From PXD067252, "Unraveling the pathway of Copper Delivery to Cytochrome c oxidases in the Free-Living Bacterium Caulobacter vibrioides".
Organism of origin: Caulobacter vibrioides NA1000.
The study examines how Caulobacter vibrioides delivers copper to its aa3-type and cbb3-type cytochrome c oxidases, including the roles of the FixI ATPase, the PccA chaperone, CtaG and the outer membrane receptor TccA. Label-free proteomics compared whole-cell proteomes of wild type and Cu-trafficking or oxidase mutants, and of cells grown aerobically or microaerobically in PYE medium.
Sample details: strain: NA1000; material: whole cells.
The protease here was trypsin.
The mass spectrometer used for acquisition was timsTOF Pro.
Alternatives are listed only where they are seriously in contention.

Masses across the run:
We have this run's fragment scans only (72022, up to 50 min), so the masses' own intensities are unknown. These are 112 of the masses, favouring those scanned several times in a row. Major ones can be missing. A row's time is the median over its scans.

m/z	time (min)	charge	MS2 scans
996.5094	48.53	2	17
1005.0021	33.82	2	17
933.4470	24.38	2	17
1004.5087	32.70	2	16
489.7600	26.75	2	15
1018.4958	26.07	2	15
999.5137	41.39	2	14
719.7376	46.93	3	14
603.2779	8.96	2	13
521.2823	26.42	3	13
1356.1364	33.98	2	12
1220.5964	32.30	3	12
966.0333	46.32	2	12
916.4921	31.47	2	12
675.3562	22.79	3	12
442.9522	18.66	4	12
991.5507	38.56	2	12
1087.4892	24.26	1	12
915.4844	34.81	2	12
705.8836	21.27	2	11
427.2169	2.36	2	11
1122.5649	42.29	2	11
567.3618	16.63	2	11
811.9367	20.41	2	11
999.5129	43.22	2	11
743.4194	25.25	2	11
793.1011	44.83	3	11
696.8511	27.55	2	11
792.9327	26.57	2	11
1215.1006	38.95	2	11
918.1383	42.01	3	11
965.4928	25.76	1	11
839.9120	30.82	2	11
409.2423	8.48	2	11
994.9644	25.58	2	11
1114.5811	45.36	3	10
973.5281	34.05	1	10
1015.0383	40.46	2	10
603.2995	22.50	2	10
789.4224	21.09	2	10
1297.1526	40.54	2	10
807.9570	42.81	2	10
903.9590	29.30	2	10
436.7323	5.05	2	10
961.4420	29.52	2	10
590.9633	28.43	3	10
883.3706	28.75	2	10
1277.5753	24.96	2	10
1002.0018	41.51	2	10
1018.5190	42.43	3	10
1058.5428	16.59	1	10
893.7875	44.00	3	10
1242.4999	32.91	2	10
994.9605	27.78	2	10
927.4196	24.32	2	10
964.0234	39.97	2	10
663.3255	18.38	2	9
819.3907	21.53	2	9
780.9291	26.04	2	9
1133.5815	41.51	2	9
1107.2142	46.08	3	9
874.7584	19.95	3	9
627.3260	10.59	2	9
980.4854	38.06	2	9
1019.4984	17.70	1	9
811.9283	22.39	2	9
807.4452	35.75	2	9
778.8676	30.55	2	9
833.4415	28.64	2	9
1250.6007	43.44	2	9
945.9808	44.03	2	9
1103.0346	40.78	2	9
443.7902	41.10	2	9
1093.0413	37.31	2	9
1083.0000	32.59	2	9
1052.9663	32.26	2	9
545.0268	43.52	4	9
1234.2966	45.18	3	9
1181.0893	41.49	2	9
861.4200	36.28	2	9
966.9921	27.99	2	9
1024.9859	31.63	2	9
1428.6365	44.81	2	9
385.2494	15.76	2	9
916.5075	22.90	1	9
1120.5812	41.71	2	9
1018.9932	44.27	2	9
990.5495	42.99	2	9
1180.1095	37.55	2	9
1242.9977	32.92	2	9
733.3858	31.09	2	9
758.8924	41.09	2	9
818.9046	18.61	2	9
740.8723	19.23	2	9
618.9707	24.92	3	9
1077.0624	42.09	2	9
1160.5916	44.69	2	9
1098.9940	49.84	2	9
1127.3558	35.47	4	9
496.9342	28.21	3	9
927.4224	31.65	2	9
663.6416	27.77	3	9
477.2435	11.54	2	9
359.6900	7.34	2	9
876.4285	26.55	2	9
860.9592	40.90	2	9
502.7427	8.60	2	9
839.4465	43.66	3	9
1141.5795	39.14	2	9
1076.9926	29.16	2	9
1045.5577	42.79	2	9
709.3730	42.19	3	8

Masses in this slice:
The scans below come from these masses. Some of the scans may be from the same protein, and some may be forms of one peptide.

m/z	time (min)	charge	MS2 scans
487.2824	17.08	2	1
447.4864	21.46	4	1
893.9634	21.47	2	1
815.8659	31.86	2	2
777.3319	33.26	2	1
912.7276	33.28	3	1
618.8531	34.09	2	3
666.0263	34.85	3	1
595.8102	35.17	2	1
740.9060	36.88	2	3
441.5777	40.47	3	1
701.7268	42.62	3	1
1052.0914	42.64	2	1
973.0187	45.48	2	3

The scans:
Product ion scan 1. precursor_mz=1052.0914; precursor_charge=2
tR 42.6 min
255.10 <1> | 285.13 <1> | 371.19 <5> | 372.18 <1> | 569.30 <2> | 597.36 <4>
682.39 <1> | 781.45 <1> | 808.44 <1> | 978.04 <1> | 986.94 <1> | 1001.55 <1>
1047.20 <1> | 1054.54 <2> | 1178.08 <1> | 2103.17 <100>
Proposed peptides:
- LEQILTKDEILELYLNR: tentative, 60%
Peak assignments: 371.19 b3, 597.36 b5, 2103.17 parent

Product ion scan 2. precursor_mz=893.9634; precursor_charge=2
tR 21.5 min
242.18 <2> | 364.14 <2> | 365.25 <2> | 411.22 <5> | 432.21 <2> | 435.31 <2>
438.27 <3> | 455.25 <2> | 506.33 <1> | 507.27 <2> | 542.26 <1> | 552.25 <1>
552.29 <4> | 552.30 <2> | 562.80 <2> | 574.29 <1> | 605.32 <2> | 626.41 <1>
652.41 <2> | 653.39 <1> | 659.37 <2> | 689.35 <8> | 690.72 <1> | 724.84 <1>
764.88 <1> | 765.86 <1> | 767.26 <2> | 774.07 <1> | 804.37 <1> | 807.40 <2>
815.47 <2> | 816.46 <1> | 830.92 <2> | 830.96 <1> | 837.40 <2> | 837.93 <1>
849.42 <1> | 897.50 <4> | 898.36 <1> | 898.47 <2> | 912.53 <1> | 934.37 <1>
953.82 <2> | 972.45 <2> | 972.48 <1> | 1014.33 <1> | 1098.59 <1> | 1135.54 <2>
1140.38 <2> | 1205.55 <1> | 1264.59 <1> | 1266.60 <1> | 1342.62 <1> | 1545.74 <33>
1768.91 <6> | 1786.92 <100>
Proposed peptides:
- LKPLAEYPADHPNHGK: firm, 99%
Peak assignments: 242.18 b2, 411.22 internal PLAE, 506.33 b5-NH3, 552.29 y5, 574.29 internal PLAEY, 652.41 b6, 689.35 y6, 724.84 y13^2+, 764.88 y14-NH3^2+, 804.37 y7, 815.47 b7, 912.53 b8, 972.45 y9, 1098.59 b10, 1135.54 y10, 1264.59 y11, 1545.74 y14, 1786.92 parent

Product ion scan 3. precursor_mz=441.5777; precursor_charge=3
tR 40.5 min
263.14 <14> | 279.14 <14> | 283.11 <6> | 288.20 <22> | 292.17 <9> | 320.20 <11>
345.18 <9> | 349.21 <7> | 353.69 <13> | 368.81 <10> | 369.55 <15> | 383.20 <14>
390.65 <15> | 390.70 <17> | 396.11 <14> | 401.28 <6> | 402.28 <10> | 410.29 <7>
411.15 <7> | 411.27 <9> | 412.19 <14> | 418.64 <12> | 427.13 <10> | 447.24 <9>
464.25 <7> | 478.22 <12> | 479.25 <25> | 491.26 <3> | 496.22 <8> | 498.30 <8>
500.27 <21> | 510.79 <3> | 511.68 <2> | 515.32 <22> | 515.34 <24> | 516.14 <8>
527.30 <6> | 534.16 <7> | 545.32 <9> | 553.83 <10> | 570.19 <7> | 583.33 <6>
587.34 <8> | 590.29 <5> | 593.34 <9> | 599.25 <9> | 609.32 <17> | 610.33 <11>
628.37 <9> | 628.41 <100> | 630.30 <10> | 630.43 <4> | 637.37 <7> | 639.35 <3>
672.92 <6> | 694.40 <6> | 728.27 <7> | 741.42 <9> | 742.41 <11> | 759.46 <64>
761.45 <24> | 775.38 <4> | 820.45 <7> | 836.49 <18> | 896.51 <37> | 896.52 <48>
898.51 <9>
Proposed peptides:
- DTPIHMLNLIR: firm, 99%
Peak assignments: 288.20 y2, 369.55 y9^3+, 401.28 y3, 479.25 internal PIHM, 498.30 y4-NH3, 515.32 y4, 545.32 y9-NH3^2+, 553.83 y9^2+, 628.41 y5, 759.46 y6, 896.51 y7

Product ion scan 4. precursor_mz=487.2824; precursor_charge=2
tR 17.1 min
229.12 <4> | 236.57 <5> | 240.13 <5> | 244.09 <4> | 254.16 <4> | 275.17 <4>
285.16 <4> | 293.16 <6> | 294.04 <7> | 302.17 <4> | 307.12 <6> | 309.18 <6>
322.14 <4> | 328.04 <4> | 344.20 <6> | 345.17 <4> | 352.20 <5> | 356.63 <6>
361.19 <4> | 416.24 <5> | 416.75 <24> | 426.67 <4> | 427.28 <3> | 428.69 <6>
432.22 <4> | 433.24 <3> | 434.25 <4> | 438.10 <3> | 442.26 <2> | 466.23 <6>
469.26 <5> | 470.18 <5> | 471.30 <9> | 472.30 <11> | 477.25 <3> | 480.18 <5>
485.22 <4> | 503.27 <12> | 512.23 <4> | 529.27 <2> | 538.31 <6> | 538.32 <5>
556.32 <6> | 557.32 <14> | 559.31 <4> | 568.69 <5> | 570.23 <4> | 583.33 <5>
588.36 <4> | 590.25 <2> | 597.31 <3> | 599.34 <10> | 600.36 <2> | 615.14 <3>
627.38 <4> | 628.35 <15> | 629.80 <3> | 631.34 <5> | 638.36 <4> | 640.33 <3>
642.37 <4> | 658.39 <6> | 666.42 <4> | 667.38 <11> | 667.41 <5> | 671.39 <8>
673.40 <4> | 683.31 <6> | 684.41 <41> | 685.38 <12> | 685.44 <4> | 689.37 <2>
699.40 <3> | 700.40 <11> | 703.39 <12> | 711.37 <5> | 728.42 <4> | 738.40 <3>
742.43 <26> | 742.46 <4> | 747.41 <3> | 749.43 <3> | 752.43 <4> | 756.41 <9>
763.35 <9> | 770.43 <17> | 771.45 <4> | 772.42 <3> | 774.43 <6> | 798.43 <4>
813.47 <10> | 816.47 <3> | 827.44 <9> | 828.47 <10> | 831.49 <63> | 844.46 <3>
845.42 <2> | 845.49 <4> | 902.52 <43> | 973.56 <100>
Proposed peptides:
- AAFGRPVAGK: firm, 99%
Peak assignments: 275.17 y3, 361.19 internal FGR, 416.24 y8^2+, 471.30 y5, 503.27 b5, 667.38 y7-NH3, 684.41 y7, 699.40 b7, 742.43 a8, 752.43 b8-H2O, 770.43 b8, 827.44 b9, 831.49 y8, 902.52 y9

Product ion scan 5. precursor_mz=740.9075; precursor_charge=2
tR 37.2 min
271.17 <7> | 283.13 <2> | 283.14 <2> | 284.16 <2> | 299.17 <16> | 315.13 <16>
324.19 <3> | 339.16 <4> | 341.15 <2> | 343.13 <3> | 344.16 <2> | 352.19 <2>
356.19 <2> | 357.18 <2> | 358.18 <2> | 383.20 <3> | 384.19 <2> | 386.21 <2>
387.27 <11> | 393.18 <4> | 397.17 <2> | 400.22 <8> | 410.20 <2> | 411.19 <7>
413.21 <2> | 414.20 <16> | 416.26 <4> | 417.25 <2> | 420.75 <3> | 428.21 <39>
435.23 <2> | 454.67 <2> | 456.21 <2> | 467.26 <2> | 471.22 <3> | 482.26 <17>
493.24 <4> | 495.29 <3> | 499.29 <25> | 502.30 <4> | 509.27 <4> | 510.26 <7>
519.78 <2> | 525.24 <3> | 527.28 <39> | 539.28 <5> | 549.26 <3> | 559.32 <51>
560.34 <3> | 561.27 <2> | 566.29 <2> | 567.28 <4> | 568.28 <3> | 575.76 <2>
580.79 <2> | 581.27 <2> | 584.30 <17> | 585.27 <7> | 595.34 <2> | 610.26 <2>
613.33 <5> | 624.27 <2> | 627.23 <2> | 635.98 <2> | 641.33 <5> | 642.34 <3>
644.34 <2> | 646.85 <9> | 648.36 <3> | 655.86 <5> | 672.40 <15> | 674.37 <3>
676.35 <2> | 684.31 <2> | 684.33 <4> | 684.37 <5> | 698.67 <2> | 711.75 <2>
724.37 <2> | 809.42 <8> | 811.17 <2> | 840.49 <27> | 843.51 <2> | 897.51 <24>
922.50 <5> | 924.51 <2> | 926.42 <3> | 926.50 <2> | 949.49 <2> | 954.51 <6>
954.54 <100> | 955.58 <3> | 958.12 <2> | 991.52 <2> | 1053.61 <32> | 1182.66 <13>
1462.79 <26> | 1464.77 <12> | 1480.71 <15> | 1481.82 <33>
Proposed peptides:
- LGQEVGGPAIGDLVR: firm, 99%
Peak assignments: 271.17 a3, 283.14 internal GGPA, 299.17 b3, 315.13 internal GQE, 387.27 y3, 400.22 a4, 410.20 b4-H2O, 411.19 b4-NH3, 414.20 internal GQEV, 420.75 y8^2+, 428.21 b4, 499.29 a5, 502.30 y4, 509.27 b5-H2O, 510.26 b5-NH3, 527.28 b5, 559.32 y5, 567.28 b6-NH3, 584.30 b6, 613.33 a7, 641.33 b7, 646.85 y13-H2O^2+, 655.86 y13^2+, 672.40 y6, 684.37 y14^2+, 809.42 b9, 840.49 y8, 897.51 y9, 922.50 b10, 954.54 y10, 1053.61 y11, 1182.66 y12

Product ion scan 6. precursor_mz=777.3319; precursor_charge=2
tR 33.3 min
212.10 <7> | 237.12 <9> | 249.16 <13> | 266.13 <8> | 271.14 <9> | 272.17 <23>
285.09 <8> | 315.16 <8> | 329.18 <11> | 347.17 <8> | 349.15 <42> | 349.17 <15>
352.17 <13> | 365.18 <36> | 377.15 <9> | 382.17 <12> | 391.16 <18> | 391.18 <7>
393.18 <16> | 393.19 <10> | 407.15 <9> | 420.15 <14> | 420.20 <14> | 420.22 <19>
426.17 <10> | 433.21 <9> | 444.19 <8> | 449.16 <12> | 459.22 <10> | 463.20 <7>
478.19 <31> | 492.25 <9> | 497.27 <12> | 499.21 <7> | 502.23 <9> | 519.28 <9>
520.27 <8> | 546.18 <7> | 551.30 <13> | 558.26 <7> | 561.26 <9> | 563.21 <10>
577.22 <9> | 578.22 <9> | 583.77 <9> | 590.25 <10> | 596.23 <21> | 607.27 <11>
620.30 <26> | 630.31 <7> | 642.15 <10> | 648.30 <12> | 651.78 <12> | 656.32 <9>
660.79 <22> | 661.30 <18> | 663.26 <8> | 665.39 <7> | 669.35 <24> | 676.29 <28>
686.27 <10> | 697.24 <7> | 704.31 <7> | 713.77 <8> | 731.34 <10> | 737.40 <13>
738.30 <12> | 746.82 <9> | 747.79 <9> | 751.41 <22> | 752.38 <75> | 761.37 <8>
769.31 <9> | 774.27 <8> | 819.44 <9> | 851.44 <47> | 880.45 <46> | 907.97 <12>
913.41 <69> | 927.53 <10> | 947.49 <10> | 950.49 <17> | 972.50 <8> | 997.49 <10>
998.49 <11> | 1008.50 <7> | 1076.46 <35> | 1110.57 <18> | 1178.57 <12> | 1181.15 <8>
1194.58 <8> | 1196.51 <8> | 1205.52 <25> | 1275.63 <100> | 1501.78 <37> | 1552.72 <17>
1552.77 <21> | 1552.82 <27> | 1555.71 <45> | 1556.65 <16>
Proposed peptides:
- SFNEYC(cam)SFVASDK: firm, 99%
Peak assignments: 349.15 b3, 349.17 y3, 420.22 y4, 478.19 b4, 519.28 y5, 651.78 y11-NH3^2+, 913.41 y8, 1076.46 y9, 1205.52 b10

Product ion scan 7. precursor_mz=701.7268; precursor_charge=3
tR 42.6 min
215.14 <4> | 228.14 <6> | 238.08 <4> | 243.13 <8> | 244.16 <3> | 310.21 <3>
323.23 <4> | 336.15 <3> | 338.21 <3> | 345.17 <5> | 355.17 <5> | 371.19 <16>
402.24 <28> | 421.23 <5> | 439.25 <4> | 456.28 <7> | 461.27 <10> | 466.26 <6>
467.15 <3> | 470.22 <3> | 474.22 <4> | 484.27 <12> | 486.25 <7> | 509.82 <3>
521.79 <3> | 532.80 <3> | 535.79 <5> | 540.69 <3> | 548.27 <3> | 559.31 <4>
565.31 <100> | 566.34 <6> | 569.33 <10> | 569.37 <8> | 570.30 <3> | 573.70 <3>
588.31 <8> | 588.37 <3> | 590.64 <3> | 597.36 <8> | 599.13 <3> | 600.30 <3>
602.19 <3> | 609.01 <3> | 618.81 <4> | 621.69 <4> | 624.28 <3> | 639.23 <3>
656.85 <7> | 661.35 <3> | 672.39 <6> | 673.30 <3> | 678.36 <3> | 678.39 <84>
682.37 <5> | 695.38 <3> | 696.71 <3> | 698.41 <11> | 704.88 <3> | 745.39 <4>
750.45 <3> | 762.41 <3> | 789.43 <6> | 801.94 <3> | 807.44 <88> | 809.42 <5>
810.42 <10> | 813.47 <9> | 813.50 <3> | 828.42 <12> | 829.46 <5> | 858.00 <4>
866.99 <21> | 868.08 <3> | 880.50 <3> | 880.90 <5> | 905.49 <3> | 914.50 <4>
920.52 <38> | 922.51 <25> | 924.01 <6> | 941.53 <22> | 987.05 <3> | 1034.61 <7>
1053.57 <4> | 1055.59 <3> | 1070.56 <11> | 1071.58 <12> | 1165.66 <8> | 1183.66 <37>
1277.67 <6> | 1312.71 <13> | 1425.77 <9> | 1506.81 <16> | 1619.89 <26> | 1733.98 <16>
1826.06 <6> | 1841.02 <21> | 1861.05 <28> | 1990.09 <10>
Proposed peptides:
- LEQILTKDEILELYLNR: firm, 99%
Peak assignments: 215.14 a2, 228.14 internal LN, 243.13 b2, 371.19 b3, 402.24 y3, 456.28 a4, 466.26 b4-H2O, 474.22 internal TKDE, 484.27 b4, 535.79 b9^2+, 548.27 y4-NH3, 565.31 y4, 569.37 a5, 597.36 b5, 661.35 y5-NH3, 678.39 y5, 698.41 b6, 704.88 b12-NH3^2+, 745.39 y12-NH3^2+, 789.43 y6-H2O, 801.94 y13-NH3^2+, 807.44 y6, 858.00 y14-H2O^2+, 866.99 y14^2+, 920.52 y7, 922.51 y15-NH3^2+, 941.53 b8, 987.05 y16-NH3^2+, 1070.56 b9, 1165.66 b10-H2O, 1183.66 b10, 1277.67 y10, 1425.77 b12, 1506.81 y12, 1619.89 y13, 1861.05 y15, 1990.09 y16

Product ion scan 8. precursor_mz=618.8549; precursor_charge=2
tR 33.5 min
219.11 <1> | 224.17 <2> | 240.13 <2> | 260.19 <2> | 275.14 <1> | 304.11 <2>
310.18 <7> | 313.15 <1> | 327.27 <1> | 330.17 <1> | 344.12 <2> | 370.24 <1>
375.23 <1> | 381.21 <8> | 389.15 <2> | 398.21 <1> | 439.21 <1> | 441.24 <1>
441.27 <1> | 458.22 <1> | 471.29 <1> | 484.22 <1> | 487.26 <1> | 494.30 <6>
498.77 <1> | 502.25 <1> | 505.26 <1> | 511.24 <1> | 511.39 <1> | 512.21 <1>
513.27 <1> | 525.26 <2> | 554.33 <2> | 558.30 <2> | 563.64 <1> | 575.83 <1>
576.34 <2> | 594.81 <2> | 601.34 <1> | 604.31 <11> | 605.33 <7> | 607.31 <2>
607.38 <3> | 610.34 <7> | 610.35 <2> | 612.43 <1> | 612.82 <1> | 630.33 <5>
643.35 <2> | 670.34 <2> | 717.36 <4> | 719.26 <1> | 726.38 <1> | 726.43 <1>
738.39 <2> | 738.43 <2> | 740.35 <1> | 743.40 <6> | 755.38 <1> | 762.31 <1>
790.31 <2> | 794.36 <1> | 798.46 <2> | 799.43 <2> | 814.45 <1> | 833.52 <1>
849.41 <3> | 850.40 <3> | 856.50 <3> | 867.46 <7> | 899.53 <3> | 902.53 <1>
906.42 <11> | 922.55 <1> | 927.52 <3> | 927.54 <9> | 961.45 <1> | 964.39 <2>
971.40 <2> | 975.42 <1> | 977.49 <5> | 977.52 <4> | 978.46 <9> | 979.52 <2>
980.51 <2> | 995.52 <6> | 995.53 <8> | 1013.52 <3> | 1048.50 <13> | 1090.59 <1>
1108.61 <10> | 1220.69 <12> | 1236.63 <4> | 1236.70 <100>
Proposed peptides:
- KLQEMLLAYK: firm, 99%
Peak assignments: 224.17 b2-H2O, 310.18 y2, 370.24 b3, 381.21 y3, 487.26 internal EMLL, 494.30 y4, 607.38 y5, 610.34 parent-NH3^2+, 630.33 b5, 726.38 b6-NH3, 738.43 y6, 743.40 b6, 856.50 b7, 867.46 y7, 927.54 b8, 977.52 y8-H2O, 995.52 y8, 1090.59 b9, 1108.61 y9, 1236.70 parent

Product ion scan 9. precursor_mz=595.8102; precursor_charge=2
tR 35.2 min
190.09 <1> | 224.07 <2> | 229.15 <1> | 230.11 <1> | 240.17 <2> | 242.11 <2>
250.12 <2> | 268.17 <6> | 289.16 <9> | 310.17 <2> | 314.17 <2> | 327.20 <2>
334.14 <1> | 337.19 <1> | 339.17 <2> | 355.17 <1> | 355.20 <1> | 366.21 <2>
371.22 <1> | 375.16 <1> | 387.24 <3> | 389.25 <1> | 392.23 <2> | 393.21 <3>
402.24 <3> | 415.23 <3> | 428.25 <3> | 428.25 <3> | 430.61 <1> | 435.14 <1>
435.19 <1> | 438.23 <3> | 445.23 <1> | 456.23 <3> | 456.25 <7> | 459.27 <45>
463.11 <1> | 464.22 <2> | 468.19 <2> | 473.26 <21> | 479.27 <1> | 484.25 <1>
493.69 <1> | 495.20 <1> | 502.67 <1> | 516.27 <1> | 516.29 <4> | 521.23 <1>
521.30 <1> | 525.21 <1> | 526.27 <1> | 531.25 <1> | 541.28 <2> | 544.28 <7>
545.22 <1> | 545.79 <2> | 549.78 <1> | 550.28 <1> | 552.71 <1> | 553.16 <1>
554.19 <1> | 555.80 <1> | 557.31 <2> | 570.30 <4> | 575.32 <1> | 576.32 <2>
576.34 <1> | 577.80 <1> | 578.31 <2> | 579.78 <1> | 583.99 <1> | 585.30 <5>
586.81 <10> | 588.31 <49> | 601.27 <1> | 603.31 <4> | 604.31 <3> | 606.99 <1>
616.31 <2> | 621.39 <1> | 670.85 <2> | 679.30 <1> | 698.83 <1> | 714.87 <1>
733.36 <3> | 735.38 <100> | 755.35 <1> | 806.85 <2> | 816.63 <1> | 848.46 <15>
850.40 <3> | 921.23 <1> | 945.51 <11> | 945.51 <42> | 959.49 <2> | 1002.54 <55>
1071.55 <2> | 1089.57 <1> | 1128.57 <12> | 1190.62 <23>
Proposed peptides:
- TSGPIFEGLGGR: firm, 99%
Peak assignments: 242.11 internal SGP, 268.17 internal GPI, 289.16 y3, 334.14 internal FEG, 355.20 internal SGPI, 402.24 y4, 415.23 internal GPIF, 428.25 a5, 438.23 b5-H2O, 456.25 b5, 459.27 y5, 473.26 y9^2+, 544.28 internal PIFEG, 570.30 y6-H2O, 585.30 b6-H2O, 586.81 parent-H2O^2+, 588.31 y6, 603.31 b6, 735.38 y7, 848.46 y8, 945.51 y9, 959.49 b10, 1002.54 y10, 1071.55 y11-H2O, 1089.57 y11, 1190.62 parent

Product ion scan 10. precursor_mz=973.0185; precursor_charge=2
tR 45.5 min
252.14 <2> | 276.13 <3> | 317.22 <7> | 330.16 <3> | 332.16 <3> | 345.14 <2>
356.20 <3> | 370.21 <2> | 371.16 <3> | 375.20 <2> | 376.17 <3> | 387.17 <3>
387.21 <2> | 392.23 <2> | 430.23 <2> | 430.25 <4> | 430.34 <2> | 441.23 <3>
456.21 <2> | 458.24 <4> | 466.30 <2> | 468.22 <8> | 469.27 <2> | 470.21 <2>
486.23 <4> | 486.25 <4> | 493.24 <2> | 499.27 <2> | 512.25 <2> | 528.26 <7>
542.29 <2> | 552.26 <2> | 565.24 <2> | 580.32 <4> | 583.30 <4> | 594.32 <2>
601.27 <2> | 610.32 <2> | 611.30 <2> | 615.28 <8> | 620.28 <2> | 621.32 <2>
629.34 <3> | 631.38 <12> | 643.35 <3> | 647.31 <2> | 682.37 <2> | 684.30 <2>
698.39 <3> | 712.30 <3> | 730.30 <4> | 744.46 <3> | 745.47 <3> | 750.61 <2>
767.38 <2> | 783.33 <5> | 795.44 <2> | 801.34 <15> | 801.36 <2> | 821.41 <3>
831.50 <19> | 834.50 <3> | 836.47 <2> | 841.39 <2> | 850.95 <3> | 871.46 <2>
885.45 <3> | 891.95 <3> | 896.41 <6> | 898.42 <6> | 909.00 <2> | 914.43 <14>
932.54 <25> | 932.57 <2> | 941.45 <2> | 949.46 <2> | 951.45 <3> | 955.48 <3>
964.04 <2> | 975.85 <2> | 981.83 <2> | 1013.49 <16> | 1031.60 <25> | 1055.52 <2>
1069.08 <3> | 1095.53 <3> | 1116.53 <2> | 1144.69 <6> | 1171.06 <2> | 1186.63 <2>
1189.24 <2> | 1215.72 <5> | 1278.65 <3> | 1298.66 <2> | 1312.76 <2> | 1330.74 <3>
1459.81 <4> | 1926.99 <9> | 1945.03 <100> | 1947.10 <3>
Proposed peptides:
- GPMTVEDALVTSINTVAVK: firm, 99%
Peak assignments: 317.22 y3, 330.16 internal TVE, 332.16 internal MTV, 387.17 b4, 458.24 a5, 468.22 b5-H2O, 486.23 b5, 615.28 b6, 631.38 y6, 712.30 b7-H2O, 730.30 b7, 744.46 y7, 783.33 b8-H2O, 801.34 b8, 831.50 y8, 896.41 b9-H2O, 914.43 b9, 932.54 y9, 1013.49 b10, 1031.60 y10, 1144.69 y11, 1215.72 y12, 1312.76 y13-H2O, 1330.74 y13, 1459.81 y14, 1945.03 parent

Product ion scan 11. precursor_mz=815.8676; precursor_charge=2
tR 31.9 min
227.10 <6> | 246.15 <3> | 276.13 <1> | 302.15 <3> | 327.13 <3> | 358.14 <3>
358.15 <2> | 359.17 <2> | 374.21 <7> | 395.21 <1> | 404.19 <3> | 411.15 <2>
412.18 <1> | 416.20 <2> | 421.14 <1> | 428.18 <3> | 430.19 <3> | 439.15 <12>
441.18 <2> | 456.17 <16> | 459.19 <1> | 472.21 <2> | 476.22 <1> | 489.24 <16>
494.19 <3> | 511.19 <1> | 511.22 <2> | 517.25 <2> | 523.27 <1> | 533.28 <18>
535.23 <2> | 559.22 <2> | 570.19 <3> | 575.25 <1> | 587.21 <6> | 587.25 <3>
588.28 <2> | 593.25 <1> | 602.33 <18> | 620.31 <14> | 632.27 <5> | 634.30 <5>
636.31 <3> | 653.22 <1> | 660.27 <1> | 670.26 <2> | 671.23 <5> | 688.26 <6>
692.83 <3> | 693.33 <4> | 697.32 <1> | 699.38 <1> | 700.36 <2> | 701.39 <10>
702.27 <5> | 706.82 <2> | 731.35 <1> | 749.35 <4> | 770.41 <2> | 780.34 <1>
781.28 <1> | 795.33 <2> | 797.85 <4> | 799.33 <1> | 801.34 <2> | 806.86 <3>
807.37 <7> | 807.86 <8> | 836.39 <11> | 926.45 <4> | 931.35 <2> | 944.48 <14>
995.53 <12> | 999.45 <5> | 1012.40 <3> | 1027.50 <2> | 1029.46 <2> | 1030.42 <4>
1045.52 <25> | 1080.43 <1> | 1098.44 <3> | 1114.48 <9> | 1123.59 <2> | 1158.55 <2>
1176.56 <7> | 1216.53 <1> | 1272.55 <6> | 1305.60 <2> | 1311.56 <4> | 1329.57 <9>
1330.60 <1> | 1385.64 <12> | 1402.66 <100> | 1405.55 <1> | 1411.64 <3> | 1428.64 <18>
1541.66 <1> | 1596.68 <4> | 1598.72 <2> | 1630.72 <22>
Proposed peptides:
- AMVGGTDYSESPFNR: good, 90%
Peak assignments: 302.15 b3, 359.17 b4, 416.20 b5, 517.25 b6, 533.28 y4, 620.31 y5, 632.27 b7, 731.35 y6-H2O, 749.35 y6, 780.34 y14^2+, 795.33 b8, 806.86 parent-H2O^2+, 836.39 y7, 999.45 y8, 1080.43 b11-H2O, 1098.44 b11, 1114.48 y9, 1272.55 y11, 1311.56 y12-H2O, 1329.57 y12, 1411.64 y13-NH3, 1428.64 y13, 1541.66 y14-H2O, 1630.72 parent
Probably co-isolated: DNPEMTQDVLDQAR, charge 2, m/z 816.37; its peaks: 246.15 y2, 327.13 b3, 374.21 y3, 456.17 b4, 489.24 y4, 587.21 b5, 602.33 y5, 701.39 y6, 931.35 b8, 944.48 y8, 1030.42 b9, 1045.52 y9, 1176.56 y10, 1305.60 y11, 1402.66 y12

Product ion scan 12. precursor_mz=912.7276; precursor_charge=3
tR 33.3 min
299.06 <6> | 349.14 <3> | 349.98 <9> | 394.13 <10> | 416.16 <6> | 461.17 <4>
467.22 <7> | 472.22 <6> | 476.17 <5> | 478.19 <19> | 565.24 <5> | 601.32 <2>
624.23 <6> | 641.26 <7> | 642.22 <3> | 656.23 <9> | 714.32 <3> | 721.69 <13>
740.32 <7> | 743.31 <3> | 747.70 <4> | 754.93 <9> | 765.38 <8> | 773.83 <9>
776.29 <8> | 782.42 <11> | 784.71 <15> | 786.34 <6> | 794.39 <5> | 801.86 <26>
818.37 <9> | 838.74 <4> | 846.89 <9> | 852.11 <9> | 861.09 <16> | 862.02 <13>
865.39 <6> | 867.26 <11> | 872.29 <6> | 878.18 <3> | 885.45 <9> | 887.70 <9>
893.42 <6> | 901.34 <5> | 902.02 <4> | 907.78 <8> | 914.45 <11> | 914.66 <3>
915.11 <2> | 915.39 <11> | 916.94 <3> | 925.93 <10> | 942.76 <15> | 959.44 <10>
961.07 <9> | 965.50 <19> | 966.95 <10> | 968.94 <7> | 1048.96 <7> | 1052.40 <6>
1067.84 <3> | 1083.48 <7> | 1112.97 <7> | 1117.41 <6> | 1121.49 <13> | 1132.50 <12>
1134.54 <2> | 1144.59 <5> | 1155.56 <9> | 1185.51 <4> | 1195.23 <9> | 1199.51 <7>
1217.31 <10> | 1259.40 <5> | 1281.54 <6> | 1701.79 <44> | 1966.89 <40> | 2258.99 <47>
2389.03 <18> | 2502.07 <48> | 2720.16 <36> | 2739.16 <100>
Against scan 6, this peptide measures about 1182.51 Da heavier. Recurring here: scan 6's b4. Shifted by that mass: scan 6's y5 to 1701.79 (y15 here), y9 to 2258.99 (y19 here).
Proposed peptides:
- SFNEYC(cam)SFVASDKGHDESQEMLR: good, 90%
Peak assignments: 461.17 b4-NH3, 478.19 b4, 624.23 b5-NH3, 641.26 b5, 714.32 y12-NH3^2+, 801.86 y14^2+, 959.44 y17-H2O^2+, 1121.49 y19-NH3^2+, 1185.51 y20-H2O^2+, 1281.54 b22^2+, 1701.79 y15, 2258.99 y19, 2502.07 y21

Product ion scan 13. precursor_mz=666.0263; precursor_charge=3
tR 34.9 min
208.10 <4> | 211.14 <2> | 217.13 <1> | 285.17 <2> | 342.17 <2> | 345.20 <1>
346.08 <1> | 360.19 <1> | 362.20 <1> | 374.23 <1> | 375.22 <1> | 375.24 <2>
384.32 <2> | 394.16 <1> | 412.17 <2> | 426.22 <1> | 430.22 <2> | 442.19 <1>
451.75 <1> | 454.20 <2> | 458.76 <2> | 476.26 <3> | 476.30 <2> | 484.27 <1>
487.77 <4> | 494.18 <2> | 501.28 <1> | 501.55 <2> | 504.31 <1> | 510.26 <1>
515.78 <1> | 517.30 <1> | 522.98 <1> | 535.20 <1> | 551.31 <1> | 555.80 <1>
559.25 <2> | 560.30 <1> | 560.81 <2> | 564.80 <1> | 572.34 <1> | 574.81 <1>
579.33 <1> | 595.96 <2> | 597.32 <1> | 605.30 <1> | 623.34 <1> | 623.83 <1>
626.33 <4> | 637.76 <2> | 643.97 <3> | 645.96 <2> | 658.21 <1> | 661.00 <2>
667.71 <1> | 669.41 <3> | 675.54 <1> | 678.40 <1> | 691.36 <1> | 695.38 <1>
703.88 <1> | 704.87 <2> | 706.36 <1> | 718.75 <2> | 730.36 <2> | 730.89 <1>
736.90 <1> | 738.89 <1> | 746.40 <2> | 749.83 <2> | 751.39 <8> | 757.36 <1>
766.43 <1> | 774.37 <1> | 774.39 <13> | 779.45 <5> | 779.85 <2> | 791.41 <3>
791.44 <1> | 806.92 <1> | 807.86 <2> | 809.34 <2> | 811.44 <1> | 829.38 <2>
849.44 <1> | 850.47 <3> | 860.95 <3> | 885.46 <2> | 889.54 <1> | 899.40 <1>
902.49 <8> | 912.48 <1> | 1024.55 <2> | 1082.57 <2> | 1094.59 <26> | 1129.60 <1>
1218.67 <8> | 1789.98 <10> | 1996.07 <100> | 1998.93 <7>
Proposed peptides:
- RQPGSTFKPFVYAAAVEK: firm, 99%
Peak assignments: 285.17 b2, 375.22 y3, 451.75 b8^2+, 517.30 y5, 564.80 b10-H2O^2+, 623.34 b11^2+, 704.87 b12^2+, 751.39 y7, 757.36 b7-NH3, 774.39 b7, 811.44 b15^2+, 850.47 y8, 860.95 b16^2+, 885.46 b8-NH3, 902.49 b8, 1094.59 y10, 1129.60 b10-NH3, 1996.07 parent

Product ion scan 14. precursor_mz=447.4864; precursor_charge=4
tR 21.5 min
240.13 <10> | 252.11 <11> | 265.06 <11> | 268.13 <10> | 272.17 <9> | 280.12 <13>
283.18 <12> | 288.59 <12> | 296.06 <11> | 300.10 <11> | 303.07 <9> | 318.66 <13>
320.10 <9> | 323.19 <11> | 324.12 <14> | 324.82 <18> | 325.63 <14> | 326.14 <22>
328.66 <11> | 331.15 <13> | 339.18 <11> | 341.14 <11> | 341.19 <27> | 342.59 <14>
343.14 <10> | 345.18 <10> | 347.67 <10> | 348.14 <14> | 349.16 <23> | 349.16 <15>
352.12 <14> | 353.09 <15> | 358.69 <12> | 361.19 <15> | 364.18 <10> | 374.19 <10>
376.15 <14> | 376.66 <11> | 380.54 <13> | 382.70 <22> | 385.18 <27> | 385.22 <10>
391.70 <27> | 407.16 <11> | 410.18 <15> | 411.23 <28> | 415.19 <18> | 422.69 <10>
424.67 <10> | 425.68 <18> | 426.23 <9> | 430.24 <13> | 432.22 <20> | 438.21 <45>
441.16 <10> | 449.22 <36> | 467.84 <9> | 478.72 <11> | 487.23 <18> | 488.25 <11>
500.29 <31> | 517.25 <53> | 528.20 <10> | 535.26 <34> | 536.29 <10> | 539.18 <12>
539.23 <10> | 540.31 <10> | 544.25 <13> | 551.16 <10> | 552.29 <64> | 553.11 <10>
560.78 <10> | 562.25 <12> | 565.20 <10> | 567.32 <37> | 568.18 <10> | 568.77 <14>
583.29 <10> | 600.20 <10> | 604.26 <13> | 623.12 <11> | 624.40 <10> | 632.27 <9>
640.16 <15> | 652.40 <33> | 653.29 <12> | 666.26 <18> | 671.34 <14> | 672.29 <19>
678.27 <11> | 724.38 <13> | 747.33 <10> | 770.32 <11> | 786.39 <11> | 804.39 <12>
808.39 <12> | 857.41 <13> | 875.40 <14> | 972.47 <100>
Same neutral mass as scan 2, at another charge and at about the same time. Shared peaks include scan 2's b6, y5, y7 and y9.
Proposed peptides:
- LKPLAEYPADHPNHGK: good, 90%
Peak assignments: 268.13 y5-NH3^2+, 324.82 y9^3+, 341.19 y3, 345.18 y6^2+, 349.16 internal HPN, 438.21 y8^2+, 535.26 y5-NH3, 552.29 y5, 652.40 b6, 671.34 internal PLAEYP, 804.39 y7, 857.41 y8-H2O, 875.40 y8, 972.47 y9

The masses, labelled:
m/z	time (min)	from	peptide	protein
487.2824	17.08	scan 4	AAFGRPVAGK	pbpC
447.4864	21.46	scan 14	LKPLAEYPADHPNHGK	DUF1330 domain-containing protein (A0A0H3CCJ9)
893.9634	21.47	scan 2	LKPLAEYPADHPNHGK	DUF1330 domain-containing protein (A0A0H3CCJ9)
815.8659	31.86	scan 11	AMVGGTDYSESPFNR	pbpC
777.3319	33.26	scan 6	SFNEYC(cam)SFVASDK	Chemotaxis protein methyltransferase (A0A0H3C6W0)
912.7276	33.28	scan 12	SFNEYC(cam)SFVASDKGHDESQEMLR	Chemotaxis protein methyltransferase (A0A0H3C6W0)
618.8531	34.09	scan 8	KLQEMLLAYK	pbpC
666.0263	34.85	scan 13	RQPGSTFKPFVYAAAVEK	pbpC
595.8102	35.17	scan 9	TSGPIFEGLGGR	DUF1330 domain-containing protein (A0A0H3CCJ9)
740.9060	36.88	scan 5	LGQEVGGPAIGDLVR	pbpC
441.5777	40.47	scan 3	DTPIHMLNLIR	DUF1330 domain-containing protein (A0A0H3CCJ9)
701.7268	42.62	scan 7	LEQILTKDEILELYLNR	pbpC
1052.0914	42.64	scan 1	LEQILTKDEILELYLNR (uncertain)	pbpC, if the peptide is right
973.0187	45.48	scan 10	GPMTVEDALVTSINTVAVK	pbpC

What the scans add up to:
- Scans 2, 3, 9 and 14: 3 peptides of DUF1330 domain-containing protein (CCNA_03572, A0A0H3CCJ9). These scans cover residues 20-46 and 60-71 of its 143 residues.
- Scans 4, 5, 7, 8, 10, 11 and 13: 7 peptides of Multimodular transpeptidase-transglycosylase PbpC (pbpC, A0A0H3CES2). These scans cover residues 225-251, 415-429, 435-452, 481-514 and 608-617 of its 733 residues. Scan 1 may belong here too.
- Scans 6 and 12: 2 peptides of Chemotaxis protein methyltransferase (CCNA_00444, A0A0H3C6W0). These scans cover residues 65-87 of its 293 residues.